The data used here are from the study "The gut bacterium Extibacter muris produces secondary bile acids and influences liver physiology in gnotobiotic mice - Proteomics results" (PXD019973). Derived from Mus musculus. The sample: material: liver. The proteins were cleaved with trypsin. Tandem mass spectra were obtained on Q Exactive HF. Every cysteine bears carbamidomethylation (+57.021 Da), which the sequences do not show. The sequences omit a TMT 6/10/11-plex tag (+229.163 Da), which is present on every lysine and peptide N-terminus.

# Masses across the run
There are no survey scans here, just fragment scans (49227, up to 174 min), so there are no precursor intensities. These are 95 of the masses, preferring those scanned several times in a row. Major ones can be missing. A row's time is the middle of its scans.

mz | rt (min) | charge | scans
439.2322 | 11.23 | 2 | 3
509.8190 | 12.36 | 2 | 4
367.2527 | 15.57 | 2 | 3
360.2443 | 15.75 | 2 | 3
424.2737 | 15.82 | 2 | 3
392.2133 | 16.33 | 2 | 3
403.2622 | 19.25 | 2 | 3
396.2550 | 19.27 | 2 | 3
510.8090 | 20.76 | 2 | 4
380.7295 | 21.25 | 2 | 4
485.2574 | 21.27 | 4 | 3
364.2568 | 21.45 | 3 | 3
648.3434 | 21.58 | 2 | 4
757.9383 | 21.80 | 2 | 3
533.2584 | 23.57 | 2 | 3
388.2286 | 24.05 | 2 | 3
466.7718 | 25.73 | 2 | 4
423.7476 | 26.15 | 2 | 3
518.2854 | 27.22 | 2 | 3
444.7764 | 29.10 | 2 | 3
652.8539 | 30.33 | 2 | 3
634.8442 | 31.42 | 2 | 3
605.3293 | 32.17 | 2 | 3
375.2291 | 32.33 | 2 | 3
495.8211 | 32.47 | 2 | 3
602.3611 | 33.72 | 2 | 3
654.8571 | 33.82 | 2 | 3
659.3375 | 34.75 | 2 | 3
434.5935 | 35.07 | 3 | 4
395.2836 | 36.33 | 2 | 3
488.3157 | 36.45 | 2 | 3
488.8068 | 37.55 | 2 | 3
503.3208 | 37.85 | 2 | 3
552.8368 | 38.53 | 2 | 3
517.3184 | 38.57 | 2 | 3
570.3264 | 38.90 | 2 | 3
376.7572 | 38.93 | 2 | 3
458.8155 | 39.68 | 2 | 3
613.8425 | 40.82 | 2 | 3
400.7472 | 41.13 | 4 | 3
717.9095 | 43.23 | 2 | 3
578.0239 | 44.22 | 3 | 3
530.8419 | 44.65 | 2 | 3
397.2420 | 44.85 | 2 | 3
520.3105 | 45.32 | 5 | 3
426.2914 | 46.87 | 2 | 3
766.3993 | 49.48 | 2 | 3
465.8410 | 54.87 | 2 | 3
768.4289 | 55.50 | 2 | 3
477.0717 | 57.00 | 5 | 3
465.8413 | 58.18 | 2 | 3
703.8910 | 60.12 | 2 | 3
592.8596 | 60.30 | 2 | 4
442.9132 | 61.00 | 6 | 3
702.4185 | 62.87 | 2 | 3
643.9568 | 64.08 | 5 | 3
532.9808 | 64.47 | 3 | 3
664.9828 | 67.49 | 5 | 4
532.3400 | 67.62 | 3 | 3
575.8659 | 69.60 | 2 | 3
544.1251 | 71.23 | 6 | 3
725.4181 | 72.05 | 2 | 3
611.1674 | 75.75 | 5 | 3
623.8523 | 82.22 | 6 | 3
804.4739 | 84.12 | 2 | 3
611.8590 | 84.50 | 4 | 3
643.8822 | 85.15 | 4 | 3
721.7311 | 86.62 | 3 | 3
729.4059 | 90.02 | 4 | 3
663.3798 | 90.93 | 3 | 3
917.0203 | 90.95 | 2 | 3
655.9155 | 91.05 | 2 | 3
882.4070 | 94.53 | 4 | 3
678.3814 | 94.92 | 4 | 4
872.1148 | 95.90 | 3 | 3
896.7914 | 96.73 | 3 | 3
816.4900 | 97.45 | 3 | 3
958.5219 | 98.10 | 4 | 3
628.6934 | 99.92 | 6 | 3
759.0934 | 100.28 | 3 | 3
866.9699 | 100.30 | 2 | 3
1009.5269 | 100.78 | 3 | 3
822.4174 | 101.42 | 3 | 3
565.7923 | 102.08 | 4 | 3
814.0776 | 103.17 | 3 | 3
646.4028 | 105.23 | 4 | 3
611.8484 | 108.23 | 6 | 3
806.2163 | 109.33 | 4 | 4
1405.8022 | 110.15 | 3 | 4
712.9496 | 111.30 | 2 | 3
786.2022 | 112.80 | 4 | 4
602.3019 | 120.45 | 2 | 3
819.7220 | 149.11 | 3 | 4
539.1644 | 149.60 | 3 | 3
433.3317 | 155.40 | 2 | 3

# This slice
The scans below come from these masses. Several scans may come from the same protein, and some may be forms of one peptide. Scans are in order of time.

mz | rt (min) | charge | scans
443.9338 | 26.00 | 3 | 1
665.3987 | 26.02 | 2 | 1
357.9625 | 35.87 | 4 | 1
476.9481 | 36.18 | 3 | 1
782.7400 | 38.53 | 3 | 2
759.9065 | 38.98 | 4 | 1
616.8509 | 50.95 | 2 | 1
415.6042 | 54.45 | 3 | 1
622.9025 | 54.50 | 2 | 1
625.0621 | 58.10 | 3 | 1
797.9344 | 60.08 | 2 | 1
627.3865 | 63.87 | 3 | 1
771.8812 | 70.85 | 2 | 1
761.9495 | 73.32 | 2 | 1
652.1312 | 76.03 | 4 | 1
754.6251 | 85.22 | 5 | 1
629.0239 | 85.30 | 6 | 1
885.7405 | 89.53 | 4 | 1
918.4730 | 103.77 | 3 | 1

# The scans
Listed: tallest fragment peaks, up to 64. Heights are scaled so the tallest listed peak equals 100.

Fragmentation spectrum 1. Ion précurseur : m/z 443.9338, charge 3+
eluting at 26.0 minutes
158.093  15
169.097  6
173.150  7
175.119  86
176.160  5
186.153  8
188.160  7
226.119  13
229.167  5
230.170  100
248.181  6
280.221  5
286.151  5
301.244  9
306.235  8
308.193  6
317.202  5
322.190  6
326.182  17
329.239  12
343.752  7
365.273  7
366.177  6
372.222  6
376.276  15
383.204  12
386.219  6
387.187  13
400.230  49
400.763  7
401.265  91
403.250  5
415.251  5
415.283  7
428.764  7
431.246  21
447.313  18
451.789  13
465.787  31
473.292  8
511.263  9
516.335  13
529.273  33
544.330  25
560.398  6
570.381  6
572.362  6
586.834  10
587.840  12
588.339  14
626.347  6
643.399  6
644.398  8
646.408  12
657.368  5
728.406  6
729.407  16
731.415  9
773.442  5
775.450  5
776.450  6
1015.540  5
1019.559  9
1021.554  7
Rank 1: VKDEPQR
Estimated confidence: 99%
Alternative assignments: none
Peak assignments: 158.09 y1-17, 175.12 y1, 230.17 cleaved tag, 286.15 y2-17, 301.24 a1, 329.24 b1, 343.75 b2^2+, 383.20 y3-17, 400.23 y3, 401.27 b3^2+, 465.79 b4^2+, 511.26 y4-18, 529.27 y4

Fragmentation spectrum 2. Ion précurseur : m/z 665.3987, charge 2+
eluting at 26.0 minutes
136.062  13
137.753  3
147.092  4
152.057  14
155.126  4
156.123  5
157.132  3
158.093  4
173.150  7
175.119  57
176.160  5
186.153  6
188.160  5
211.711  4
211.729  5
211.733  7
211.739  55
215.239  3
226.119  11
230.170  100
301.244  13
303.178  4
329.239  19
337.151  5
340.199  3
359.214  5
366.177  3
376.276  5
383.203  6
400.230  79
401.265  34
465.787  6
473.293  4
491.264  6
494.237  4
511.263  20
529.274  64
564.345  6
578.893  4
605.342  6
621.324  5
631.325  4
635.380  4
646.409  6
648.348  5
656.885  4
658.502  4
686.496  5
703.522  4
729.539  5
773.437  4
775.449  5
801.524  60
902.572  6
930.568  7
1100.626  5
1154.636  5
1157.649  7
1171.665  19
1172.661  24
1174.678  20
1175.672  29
The same neutral mass as scan 1, at another charge and at about the same time. Shared peaks include scan 1's b1, b4^2+, y1, y3 and y4.
Rank 1: VKDEPQR
Estimated confidence: 99%
Alternative assignments: none
Peak assignments: 158.09 y1-17, 175.12 y1, 226.12 PQ internal, 230.17 cleaved tag, 301.24 a1, 303.18 y2, 329.24 b1, 383.20 y3-17, 400.23 y3, 465.79 b4^2+, 473.29 KD internal, 511.26 y4-18, 529.27 y4, 656.89 prec-17^2+, 658.50 a2, 686.50 b2, 801.52 b3, 902.57 a4, 930.57 b4

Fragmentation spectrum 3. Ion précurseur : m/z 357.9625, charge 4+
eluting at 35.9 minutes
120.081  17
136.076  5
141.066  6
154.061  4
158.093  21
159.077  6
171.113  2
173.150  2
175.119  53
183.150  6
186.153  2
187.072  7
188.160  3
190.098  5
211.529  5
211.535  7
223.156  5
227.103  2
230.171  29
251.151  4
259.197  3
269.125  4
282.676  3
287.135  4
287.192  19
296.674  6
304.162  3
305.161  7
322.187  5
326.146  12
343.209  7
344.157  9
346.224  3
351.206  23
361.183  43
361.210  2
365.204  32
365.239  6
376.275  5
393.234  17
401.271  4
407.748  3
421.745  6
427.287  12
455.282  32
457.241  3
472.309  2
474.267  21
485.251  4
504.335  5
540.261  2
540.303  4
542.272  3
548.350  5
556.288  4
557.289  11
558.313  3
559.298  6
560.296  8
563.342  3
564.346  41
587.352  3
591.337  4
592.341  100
Rank 1: GPAHHLLLGER
Estimated confidence: 99%
Alternative assignments: none
Peak assignments: 158.09 y1-17, 159.08 GE-28 internal, 171.11 LG internal, 175.12 y1, 187.07 GE internal, 223.16 HL-28 internal, 230.17 cleaved tag, 251.15 HL internal, 259.20 a1, 287.14 y2-17, 287.19 b1, 296.67 b4^2+, 304.16 y2, 344.16 y3-17, 361.18 y3, 365.20 b5^2+, 421.75 b6^2+, 427.29 a3, 455.28 b3, 457.24 y4-17, 474.27 y4, 563.34 b9^2+, 564.35 a4, 587.35 y5, 592.34 b4

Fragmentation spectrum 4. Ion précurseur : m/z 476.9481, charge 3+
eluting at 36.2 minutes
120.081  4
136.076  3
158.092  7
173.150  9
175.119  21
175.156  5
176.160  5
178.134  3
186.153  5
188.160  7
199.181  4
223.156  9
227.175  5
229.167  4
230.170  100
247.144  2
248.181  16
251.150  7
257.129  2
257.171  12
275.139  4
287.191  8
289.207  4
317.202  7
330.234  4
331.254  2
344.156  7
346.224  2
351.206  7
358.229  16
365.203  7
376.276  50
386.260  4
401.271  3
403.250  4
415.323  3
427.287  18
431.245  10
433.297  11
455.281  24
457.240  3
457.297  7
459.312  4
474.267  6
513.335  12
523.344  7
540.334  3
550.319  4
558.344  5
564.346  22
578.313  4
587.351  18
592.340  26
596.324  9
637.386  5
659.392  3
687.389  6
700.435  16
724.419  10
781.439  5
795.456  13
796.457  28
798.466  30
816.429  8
The same neutral mass as scan 3, in a different charge state and at about the same time. Recurring here: that scan's b1, b3, b4, b5^2+, y1, y4 and y5.
Rank 1: GPAHHLLLGER
Estimated confidence: 99%
Alternative assignments: none
Peak assignments: 158.09 y1-17, 175.12 y1, 230.17 cleaved tag, 287.19 b1, 344.16 y3-17, 365.20 b5^2+, 427.29 a3, 455.28 b3, 457.24 y4-17, 474.27 y4, 564.35 a4, 587.35 y5, 592.34 b4, 700.44 y6

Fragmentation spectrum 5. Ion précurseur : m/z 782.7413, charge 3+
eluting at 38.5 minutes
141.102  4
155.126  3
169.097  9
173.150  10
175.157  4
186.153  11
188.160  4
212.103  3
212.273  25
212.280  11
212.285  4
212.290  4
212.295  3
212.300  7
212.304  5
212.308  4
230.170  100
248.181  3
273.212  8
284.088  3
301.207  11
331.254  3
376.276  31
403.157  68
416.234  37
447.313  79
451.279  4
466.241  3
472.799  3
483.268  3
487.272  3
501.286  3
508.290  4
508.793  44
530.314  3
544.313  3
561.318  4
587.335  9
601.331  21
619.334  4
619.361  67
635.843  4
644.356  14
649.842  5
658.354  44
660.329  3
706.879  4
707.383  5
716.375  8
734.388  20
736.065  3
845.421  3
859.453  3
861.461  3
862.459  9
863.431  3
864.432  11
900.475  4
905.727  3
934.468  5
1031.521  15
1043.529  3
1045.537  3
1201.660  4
Rank 1: ADAGKDANNPAEN[Deamidated]GDAK
Estimated confidence: 99%
Alternative assignments: none
Peak assignments: 141.10 PA-28 internal, 169.10 PA internal, 212.10 NP internal, 230.17 cleaved tag, 273.21 a1, 301.21 b1, 376.28 y1, 416.23 b2, 447.31 y2, 451.28 b5^2+, 487.27 b3, 508.79 b6^2+, 530.31 GKD internal, 544.31 b7^2+, 601.33 b8^2+, 619.36 y4, 649.84 b9-17^2+, 658.35 b9^2+, 706.88 b10^2+, 707.38 b10^2+ 13C, 716.38 y5-18, 734.39 y5, 845.42 y6-18, 863.43 y6, 864.43 b13^2+, 934.47 y7, 1031.52 y8, 1201.66 b8

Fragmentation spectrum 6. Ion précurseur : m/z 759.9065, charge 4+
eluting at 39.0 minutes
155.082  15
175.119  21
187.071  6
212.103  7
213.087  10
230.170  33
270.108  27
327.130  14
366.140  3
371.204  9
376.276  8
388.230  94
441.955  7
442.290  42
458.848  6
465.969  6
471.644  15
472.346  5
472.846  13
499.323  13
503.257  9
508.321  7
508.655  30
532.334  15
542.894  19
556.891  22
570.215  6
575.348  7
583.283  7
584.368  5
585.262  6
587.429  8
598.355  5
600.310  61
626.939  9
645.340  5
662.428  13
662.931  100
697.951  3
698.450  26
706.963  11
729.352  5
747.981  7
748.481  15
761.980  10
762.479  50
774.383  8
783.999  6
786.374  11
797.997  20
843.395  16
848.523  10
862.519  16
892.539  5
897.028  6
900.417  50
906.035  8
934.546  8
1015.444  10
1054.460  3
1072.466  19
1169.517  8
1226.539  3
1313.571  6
Rank 1: KKPAPDAQAESGPGDGGGEPDGGVR
Estimated confidence: 99%
Alternative assignments: none
Peak assignments: 155.08 GP internal, 175.12 y1, 187.07 DA internal, 212.10 GPG internal, 213.09 PD internal, 230.17 cleaved tag, 270.11 PGD internal, 327.13 GPGD internal, 371.20 y4-17, 388.23 y4, 442.29 b6^3+, 465.97 b7^3+, 472.85 b2^2+, 503.26 y5, 508.66 b8^3+, 532.33 b9^3+, 556.89 b4^2+, 575.35 b10^3+, 583.28 y6-17, 585.26 y13^2+, 587.43 b1, 600.31 y6, 662.93 b6^2+, 698.45 b7^2+, 729.35 y7, 762.48 b8^2+, 786.37 y8, 798.00 b9^2+, 843.40 y9, 862.52 b10^2+, 897.03 b11-18^2+, 900.42 y10, 906.04 b11^2+, 934.55 b12^2+, 1015.44 y11, 1054.46 y12-18, 1072.47 y12, 1169.52 y13, 1226.54 y14, 1313.57 y15

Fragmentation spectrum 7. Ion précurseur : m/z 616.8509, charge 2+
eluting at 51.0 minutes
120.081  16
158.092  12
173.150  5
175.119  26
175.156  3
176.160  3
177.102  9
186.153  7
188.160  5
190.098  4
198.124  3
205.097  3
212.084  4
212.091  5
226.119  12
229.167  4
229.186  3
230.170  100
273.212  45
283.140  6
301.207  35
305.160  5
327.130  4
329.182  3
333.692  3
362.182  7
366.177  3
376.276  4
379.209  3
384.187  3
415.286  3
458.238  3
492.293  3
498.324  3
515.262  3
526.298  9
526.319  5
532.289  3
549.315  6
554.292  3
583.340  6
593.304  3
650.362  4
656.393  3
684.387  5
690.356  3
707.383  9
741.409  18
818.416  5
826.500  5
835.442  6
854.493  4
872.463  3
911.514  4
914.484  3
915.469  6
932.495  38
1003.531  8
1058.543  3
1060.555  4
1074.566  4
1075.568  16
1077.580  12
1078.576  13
Rank 1: APQGTGLGFR
Estimated confidence: 99%
Alternative assignments: none
Peak assignments: 120.08 imm(F), 158.09 y1-17, 175.12 y1, 177.10 GF-28 internal, 198.12 PQ-28 internal, 205.10 GF internal, 226.12 PQ internal, 230.17 cleaved tag, 273.21 a1, 283.14 PQG internal, 301.21 b1, 305.16 y2-17, 329.18 GTGL internal, 362.18 y3-17, 379.21 y3, 384.19 PQGT internal, 458.24 y9-17^2+, 492.29 y4, 498.32 a3, 526.32 b3, 532.29 y5-17, 549.32 y5, 554.29 PQGTGL internal, 583.34 b4, 650.36 y6, 656.39 a5, 684.39 b5, 690.36 y7-17, 707.38 y7, 741.41 b6, 818.42 y8-17, 826.50 a7, 835.44 y8, 854.49 b7, 911.51 b8, 914.48 y9-18, 915.47 y9-17, 932.50 y9

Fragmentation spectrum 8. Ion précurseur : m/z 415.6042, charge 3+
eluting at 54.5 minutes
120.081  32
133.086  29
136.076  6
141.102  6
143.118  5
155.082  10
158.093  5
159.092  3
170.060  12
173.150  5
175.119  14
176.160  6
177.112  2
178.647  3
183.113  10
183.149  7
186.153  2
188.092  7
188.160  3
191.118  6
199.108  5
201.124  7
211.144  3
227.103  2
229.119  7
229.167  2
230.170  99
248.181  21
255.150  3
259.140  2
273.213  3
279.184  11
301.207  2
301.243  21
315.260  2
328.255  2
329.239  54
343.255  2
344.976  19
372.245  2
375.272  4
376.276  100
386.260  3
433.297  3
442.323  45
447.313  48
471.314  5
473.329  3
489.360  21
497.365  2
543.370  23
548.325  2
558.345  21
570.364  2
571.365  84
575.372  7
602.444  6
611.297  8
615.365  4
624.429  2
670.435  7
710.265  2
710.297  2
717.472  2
Rank 1: VIEVQAK
Estimated confidence: 95%
Alternative assignments: none
Peak assignments: 201.12 EV-28 internal, 229.12 EV internal, 230.17 cleaved tag, 301.24 a1, 329.24 b1, 376.28 y1, 442.32 b2, 447.31 y2, 543.37 a3, 558.35 y3-17, 571.37 b3, 575.37 y3, 670.44 b4

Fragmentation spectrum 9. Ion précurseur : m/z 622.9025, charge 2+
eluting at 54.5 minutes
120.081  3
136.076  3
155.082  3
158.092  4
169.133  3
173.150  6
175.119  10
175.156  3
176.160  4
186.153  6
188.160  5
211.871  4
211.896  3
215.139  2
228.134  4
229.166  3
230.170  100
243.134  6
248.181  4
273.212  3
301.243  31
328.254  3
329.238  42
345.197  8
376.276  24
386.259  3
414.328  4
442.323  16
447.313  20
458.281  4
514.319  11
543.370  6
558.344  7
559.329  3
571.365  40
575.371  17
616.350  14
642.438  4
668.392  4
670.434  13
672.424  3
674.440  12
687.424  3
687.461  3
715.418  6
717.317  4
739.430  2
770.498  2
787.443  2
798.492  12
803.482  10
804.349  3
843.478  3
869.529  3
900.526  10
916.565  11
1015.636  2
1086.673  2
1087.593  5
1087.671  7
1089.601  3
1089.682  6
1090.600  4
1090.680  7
The same neutral mass as scan 8, in a different charge state and at about the same time. Shared peaks include scan 8's b1, b2, b3, b4, y1, y2 and y3.
Rank 1: VIEVQAK
Estimated confidence: 99%
Alternative assignments: none
Peak assignments: 215.14 IE-28 internal, 228.13 VQ internal, 230.17 cleaved tag, 243.13 IE internal, 301.24 a1, 329.24 b1, 376.28 y1, 414.33 a2, 442.32 b2, 447.31 y2, 543.37 a3, 558.34 y3-17, 571.37 b3, 575.37 y3, 642.44 a4, 670.43 b4, 674.44 y4, 770.50 a5, 798.49 b5, 803.48 y5, 869.53 b6, 916.57 y6
Looks chimeric with: DLTGVQNLR (2+, m/z 622.86): 175.12 y1, 458.28 b2, 559.33 b3, 616.35 b4, 715.42 b5, 787.44 y7, 843.48 b6, 900.53 y8

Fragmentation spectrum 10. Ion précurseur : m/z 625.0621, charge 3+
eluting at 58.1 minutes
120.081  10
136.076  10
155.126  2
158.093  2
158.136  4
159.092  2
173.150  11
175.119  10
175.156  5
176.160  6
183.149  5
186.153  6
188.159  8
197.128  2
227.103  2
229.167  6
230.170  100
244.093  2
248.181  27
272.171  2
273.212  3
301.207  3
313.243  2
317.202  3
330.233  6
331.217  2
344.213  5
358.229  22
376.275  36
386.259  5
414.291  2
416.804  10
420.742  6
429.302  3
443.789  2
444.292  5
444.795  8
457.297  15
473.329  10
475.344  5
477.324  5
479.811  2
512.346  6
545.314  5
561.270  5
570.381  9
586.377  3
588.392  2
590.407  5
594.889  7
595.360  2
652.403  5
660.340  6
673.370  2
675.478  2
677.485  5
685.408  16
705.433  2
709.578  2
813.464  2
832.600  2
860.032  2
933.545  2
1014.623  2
Rank 1: QVLN[Deamidated]QIDKVK
Estimated confidence: 99%
Alternative assignments: none
Peak assignments: 230.17 cleaved tag, 330.23 a1, 358.23 b1, 376.28 y1, 416.80 y3^2+, 429.30 a2, 457.30 b2, 475.34 y2, 570.38 b3, 586.38 y6-17^2+, 594.89 y6^2+, 652.40 y7^2+, 685.41 b4, 813.46 b5, 832.60 y3

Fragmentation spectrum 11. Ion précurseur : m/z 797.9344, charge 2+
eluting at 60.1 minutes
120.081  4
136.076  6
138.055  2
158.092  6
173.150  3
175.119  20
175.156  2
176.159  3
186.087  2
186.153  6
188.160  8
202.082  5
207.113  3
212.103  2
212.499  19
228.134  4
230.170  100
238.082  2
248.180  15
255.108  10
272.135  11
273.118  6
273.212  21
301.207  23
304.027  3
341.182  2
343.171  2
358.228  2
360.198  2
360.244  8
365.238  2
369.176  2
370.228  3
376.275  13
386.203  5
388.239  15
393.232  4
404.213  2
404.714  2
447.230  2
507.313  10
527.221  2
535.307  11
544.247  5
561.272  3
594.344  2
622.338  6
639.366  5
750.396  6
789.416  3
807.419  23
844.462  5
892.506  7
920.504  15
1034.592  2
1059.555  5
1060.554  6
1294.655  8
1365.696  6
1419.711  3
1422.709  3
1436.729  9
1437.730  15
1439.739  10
Rank 1: none found

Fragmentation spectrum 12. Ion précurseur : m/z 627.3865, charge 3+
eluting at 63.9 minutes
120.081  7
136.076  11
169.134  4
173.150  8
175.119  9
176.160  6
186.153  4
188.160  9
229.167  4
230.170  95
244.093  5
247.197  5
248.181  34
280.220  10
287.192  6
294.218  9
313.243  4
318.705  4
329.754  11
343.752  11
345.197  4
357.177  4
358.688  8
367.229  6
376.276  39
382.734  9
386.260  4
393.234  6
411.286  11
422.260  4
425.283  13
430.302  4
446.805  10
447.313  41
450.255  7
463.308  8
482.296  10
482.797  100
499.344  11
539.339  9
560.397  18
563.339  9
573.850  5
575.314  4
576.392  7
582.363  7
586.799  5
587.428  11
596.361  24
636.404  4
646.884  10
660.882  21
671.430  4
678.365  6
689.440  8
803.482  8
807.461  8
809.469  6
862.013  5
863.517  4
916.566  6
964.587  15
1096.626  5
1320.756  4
Rank 1: KVYDLNEIAK
Estimated confidence: 99%
Alternative assignments: none
Peak assignments: 136.08 imm(Y), 230.17 cleaved tag, 244.09 NE internal, 294.22 b1^2+, 343.75 b2^2+, 357.18 LNE internal, 376.28 y1, 425.28 b3^2+, 447.31 y2, 482.80 b4^2+, 539.34 b5^2+, 560.40 y3, 587.43 b1, 596.36 b6^2+, 660.88 b7^2+, 671.43 y4-18, 689.44 y4, 803.48 y5, 916.57 y6, 964.59 b4, 1320.76 b7

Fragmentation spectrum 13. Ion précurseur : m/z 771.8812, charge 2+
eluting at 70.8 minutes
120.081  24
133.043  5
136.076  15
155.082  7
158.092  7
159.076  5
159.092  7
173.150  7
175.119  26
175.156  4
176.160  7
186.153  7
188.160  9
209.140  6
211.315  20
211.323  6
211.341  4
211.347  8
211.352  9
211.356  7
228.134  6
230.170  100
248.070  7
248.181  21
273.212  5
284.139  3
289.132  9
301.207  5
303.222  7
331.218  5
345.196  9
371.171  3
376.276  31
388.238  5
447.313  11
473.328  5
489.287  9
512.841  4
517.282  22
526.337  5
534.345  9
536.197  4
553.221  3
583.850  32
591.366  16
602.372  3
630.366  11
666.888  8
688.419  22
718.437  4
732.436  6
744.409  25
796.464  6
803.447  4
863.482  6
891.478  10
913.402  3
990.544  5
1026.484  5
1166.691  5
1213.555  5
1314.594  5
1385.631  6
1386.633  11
Rank 1: TGELNFVSCMR
Estimated confidence: 99%
Alternative assignments: none
Peak assignments: 120.08 imm(F), 133.04 imm(C(cam)), 158.09 y1-17, 175.12 y1, 230.17 cleaved tag, 289.13 y2-17, 303.22 a1, 331.22 b1, 388.24 b2, 489.29 a3, 517.28 b3, 536.20 y4-17, 553.22 y4, 602.37 a4, 630.37 b4, 744.41 b5, 863.48 a6, 891.48 b6, 913.40 y7, 990.54 b7, 1026.48 y8

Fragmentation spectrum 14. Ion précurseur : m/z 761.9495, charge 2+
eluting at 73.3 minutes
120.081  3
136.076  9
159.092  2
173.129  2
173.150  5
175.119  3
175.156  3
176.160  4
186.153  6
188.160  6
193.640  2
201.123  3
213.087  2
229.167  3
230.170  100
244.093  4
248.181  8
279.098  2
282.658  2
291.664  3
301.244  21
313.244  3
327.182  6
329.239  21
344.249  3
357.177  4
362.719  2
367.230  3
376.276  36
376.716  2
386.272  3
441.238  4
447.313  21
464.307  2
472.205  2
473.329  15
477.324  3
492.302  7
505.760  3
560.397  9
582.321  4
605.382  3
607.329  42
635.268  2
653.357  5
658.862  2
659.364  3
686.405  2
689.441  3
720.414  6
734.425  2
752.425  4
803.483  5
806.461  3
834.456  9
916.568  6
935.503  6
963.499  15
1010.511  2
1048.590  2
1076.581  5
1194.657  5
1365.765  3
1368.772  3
Relative to scan 12, this peptide measures about 357.25 Da lighter. Recurring here: scan 12's y1, y2, y3, y4, y5 and y6. Moved by the same mass: that scan's b4 to 607.33 (b3 here), b7 to 963.50 (b6 here).
Rank 1: VYDLNEIAK
Estimated confidence: 99%
Alternative assignments: none
Peak assignments: 136.08 imm(Y), 230.17 cleaved tag, 244.09 NE internal, 279.10 YD internal, 301.24 a1, 329.24 b1, 357.18 LNE internal, 376.28 y1, 447.31 y2, 464.31 a2, 472.21 DLNE internal, 492.30 b2, 560.40 y3, 607.33 b3, 689.44 y4, 720.41 b4, 803.48 y5, 806.46 a5, 834.46 b5, 916.57 y6, 935.50 a6, 963.50 b6, 1048.59 a7, 1076.58 b7, 1194.66 y8

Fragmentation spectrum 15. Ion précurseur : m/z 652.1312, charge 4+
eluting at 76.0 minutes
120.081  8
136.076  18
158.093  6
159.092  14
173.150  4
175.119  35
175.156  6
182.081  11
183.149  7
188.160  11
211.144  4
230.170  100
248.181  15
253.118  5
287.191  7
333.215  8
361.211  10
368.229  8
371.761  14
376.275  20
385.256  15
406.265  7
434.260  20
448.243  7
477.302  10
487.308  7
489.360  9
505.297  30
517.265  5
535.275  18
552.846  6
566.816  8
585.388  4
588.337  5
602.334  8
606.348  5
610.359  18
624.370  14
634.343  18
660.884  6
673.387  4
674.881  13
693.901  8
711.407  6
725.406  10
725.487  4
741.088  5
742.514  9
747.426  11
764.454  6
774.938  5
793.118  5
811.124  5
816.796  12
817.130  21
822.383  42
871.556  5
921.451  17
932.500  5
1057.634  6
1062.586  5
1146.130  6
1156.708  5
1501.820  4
Rank 1: MSSVLKDETVWEKPLR
Estimated confidence: 99%
Alternative assignments: none
Peak assignments: 158.09 y1-17, 159.09 imm(W), 175.12 y1, 230.17 cleaved tag, 333.22 a1, 361.21 b1, 368.23 y3-17, 371.76 y4^2+, 385.26 y3, 448.24 b2, 517.27 b3-18, 535.28 b3, 552.85 b6^2+, 602.33 KDE internal, 606.35 a4, 610.36 b7^2+, 634.34 b4, 673.39 WEK internal, 674.88 b8^2+, 693.90 y9^2+, 725.41 b9^2+, 725.49 y4-17, 741.09 b13^3+, 742.51 y4, 747.43 b5, 774.94 b10^2+, 871.56 y5, 932.50 b12^2+, 1057.63 y6, 1156.71 y7, 1501.82 y10

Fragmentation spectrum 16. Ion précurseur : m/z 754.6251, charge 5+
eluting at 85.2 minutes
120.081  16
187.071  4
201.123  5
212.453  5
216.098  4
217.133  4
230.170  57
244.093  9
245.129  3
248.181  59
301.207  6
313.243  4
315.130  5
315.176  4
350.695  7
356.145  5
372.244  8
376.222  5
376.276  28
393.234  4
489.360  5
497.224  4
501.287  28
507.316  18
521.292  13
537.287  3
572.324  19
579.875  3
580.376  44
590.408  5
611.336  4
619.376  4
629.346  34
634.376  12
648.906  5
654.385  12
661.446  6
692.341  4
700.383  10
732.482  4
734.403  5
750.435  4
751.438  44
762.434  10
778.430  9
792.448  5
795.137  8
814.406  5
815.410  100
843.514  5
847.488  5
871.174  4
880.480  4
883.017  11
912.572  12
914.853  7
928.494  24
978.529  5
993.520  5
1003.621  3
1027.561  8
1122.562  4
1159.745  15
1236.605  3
Rank 1: AAEAGADLVMLDNFKPEELHPTAATLKAR via the M+2 peak
Estimated confidence: 85%
Alternative assignments: none of these, 15%
Peak assignments: 120.08 imm(F), 230.17 cleaved tag, 244.09 GAD internal, 301.21 b1, 315.13 AGAD internal, 356.15 PEE internal, 372.24 b2, 501.29 b3, 572.32 b4, 611.34 b5-18, 619.38 NFK internal, 629.35 b5, 700.38 b6, 734.40 DNFK internal, 815.41 b7, 928.49 b8, 1027.56 b9

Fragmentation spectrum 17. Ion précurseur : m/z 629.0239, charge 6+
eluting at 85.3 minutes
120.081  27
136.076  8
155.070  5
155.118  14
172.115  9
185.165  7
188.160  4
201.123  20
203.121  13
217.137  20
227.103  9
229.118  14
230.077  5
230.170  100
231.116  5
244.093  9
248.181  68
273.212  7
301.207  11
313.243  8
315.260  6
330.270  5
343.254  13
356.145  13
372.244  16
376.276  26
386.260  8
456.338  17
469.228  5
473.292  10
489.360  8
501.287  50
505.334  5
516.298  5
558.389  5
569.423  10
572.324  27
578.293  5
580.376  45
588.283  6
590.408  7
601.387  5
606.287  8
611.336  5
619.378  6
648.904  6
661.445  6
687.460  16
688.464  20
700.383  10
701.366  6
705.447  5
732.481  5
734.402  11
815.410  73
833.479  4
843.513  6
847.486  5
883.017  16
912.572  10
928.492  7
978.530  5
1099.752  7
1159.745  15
Rank 1: AAEAGADLVMLDNFKPEELHPTAATLKAR via the M+2 peak
Estimated confidence: 85%
Alternative assignments: none of these, 15%
Peak assignments: 120.08 imm(F), 230.17 cleaved tag, 244.09 GAD internal, 273.21 a1, 301.21 b1, 356.15 PEE internal, 372.24 b2, 469.23 PEEL internal, 473.29 a3, 501.29 b3, 572.32 b4, 606.29 PEELH internal, 611.34 b5-18, 619.38 NFK internal, 700.38 b6, 734.40 DNFK internal, 815.41 b7, 833.48 y13^2+, 928.49 b8

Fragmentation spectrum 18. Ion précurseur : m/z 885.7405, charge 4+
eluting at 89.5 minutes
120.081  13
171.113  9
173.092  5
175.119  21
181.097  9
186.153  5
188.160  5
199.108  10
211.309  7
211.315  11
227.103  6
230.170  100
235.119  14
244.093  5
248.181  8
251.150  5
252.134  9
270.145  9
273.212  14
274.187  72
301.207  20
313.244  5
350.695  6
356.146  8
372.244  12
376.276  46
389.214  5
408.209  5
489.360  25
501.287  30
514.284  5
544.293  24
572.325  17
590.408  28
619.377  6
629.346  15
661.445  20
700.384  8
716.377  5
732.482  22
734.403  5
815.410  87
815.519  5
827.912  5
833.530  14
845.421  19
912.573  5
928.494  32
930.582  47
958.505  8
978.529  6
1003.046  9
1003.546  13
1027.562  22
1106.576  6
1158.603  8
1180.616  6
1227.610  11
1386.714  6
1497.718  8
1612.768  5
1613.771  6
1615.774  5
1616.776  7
Rank 1: AAEAGADLVMLDNFKPEELHPTAATLK
Estimated confidence: 99%
Alternative assignments: none
Peak assignments: 120.08 imm(F), 171.11 PT-28 internal, 173.09 TA internal, 181.10 PT-18 internal, 199.11 PT internal, 227.10 PE internal, 230.17 cleaved tag, 235.12 HP internal, 244.09 GAD internal, 251.15 LH internal, 252.13 PTA-18 internal, 270.15 PTA internal, 273.21 a1, 301.21 b1, 356.15 PEE internal, 372.24 b2, 376.28 y1, 489.36 y2, 501.29 b3, 572.33 b4, 590.41 y3, 619.38 NFK internal, 629.35 b5, 661.45 y4, 700.38 b6, 732.48 y5, 734.40 DNFK internal, 815.41 b7, 815.52 y6-18, 833.53 y6, 912.57 y7-18, 928.49 b8, 930.58 y7, 1003.05 b15^2+, 1003.55 b15^2+ 13C, 1027.56 b9, 1158.60 b10, 1180.62 b18^2+, 1386.71 b12
Looks chimeric with: AQDTAELFFEDVR (2+, m/z 885.45): 175.12 y1, 274.19 y2, 389.21 y3, 544.29 b3, 716.38 b5, 845.42 b6, 958.51 b7

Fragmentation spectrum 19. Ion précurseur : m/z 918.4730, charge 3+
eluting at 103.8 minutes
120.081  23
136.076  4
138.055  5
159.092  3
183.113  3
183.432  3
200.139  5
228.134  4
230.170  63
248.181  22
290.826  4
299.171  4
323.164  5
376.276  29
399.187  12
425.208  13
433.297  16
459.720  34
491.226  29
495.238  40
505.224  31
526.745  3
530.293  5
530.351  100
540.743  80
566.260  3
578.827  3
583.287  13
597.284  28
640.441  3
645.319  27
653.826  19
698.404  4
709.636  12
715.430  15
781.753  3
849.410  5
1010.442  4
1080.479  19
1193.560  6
Rank 1: YHDFGCALLANLFASEGQPGK
Estimated confidence: 99%
Alternative assignments: none
Peak assignments: 120.08 imm(F), 136.08 imm(Y), 200.14 NL-28 internal, 228.13 NL internal, 230.17 cleaved tag, 299.17 LAN internal, 323.16 b3^2+, 376.28 y1, 425.21 b5^2+, 433.30 y2, 505.22 b6^2+, 530.29 b2, 530.35 y3, 540.74 b7^2+, 597.28 b8^2+, 645.32 b3, 653.83 b9^2+, 698.40 y5-17, 715.43 y5, 849.41 b5, 1080.48 b7, 1193.56 b8

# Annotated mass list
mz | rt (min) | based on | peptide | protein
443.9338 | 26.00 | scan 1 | VKDEPQR | Hmgn2
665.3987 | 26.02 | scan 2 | VKDEPQR | Hmgn2
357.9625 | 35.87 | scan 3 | GPAHHLLLGER | Qprt
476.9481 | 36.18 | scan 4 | GPAHHLLLGER | Qprt
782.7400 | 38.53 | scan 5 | ADAGKDANNPAEN[Deamidated]GDAK | Hmgn2
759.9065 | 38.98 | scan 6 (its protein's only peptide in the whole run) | KKPAPDAQAESGPGDGGGEPDGGVR | Larp1 (rests on one peptide)
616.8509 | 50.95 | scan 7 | APQGTGLGFR | Ahsg
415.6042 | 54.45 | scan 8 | VIEVQAK | Ester hydrolase C11orf54 homolog (Q91V76)
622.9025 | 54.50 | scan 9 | VIEVQAK | Ester hydrolase C11orf54 homolog (Q91V76)
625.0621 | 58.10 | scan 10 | QVLN[Deamidated]QIDKVK | Ahsg
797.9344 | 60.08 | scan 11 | unknown | -
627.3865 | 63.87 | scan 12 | KVYDLNEIAK | Ester hydrolase C11orf54 homolog (Q91V76)
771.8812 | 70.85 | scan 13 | TGELNFVSCMR | Ester hydrolase C11orf54 homolog (Q91V76)
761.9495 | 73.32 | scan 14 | VYDLNEIAK | Ester hydrolase C11orf54 homolog (Q91V76)
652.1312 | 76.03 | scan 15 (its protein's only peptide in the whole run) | MSSVLKDETVWEKPLR | Cyp2d10 (or a close relative) (rests on one peptide)
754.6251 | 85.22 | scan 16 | AAEAGADLVMLDNFKPEELHPTAATLKAR via the M+2 peak | Qprt
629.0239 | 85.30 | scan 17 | AAEAGADLVMLDNFKPEELHPTAATLKAR via the M+2 peak | Qprt
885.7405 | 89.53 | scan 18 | AAEAGADLVMLDNFKPEELHPTAATLK | Qprt
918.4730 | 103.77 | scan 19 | YHDFGCALLANLFASEGQPGK | Ester hydrolase C11orf54 homolog (Q91V76)

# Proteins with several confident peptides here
- Scans 1, 2 and 5: 2 peptides of Non-histone chromosomal protein HMG-17 (Hmgn2, P09602). These scans cover residues 17-23 and 60-76 of its 90 residues.
- Scans 3, 4, 16, 17 and 18: 3 peptides of Nicotinate-nucleotide pyrophosphorylase [carboxylating] (Qprt, Q91X91). These scans cover residues 92-102 and 211-239 of its 299 residues.
- Scans 7 and 10: 2 peptides of Alpha-2-HS-glycoprotein (Ahsg, P29699). These scans cover residues 19-28 and 58-67 of its 345 residues.
- Scans 8, 9, 12, 13, 14 and 19: 5 peptides of Ester hydrolase C11orf54 homolog (Q91V76). These scans cover residues 76-85, 149-176 and 179-189 of its 315 residues.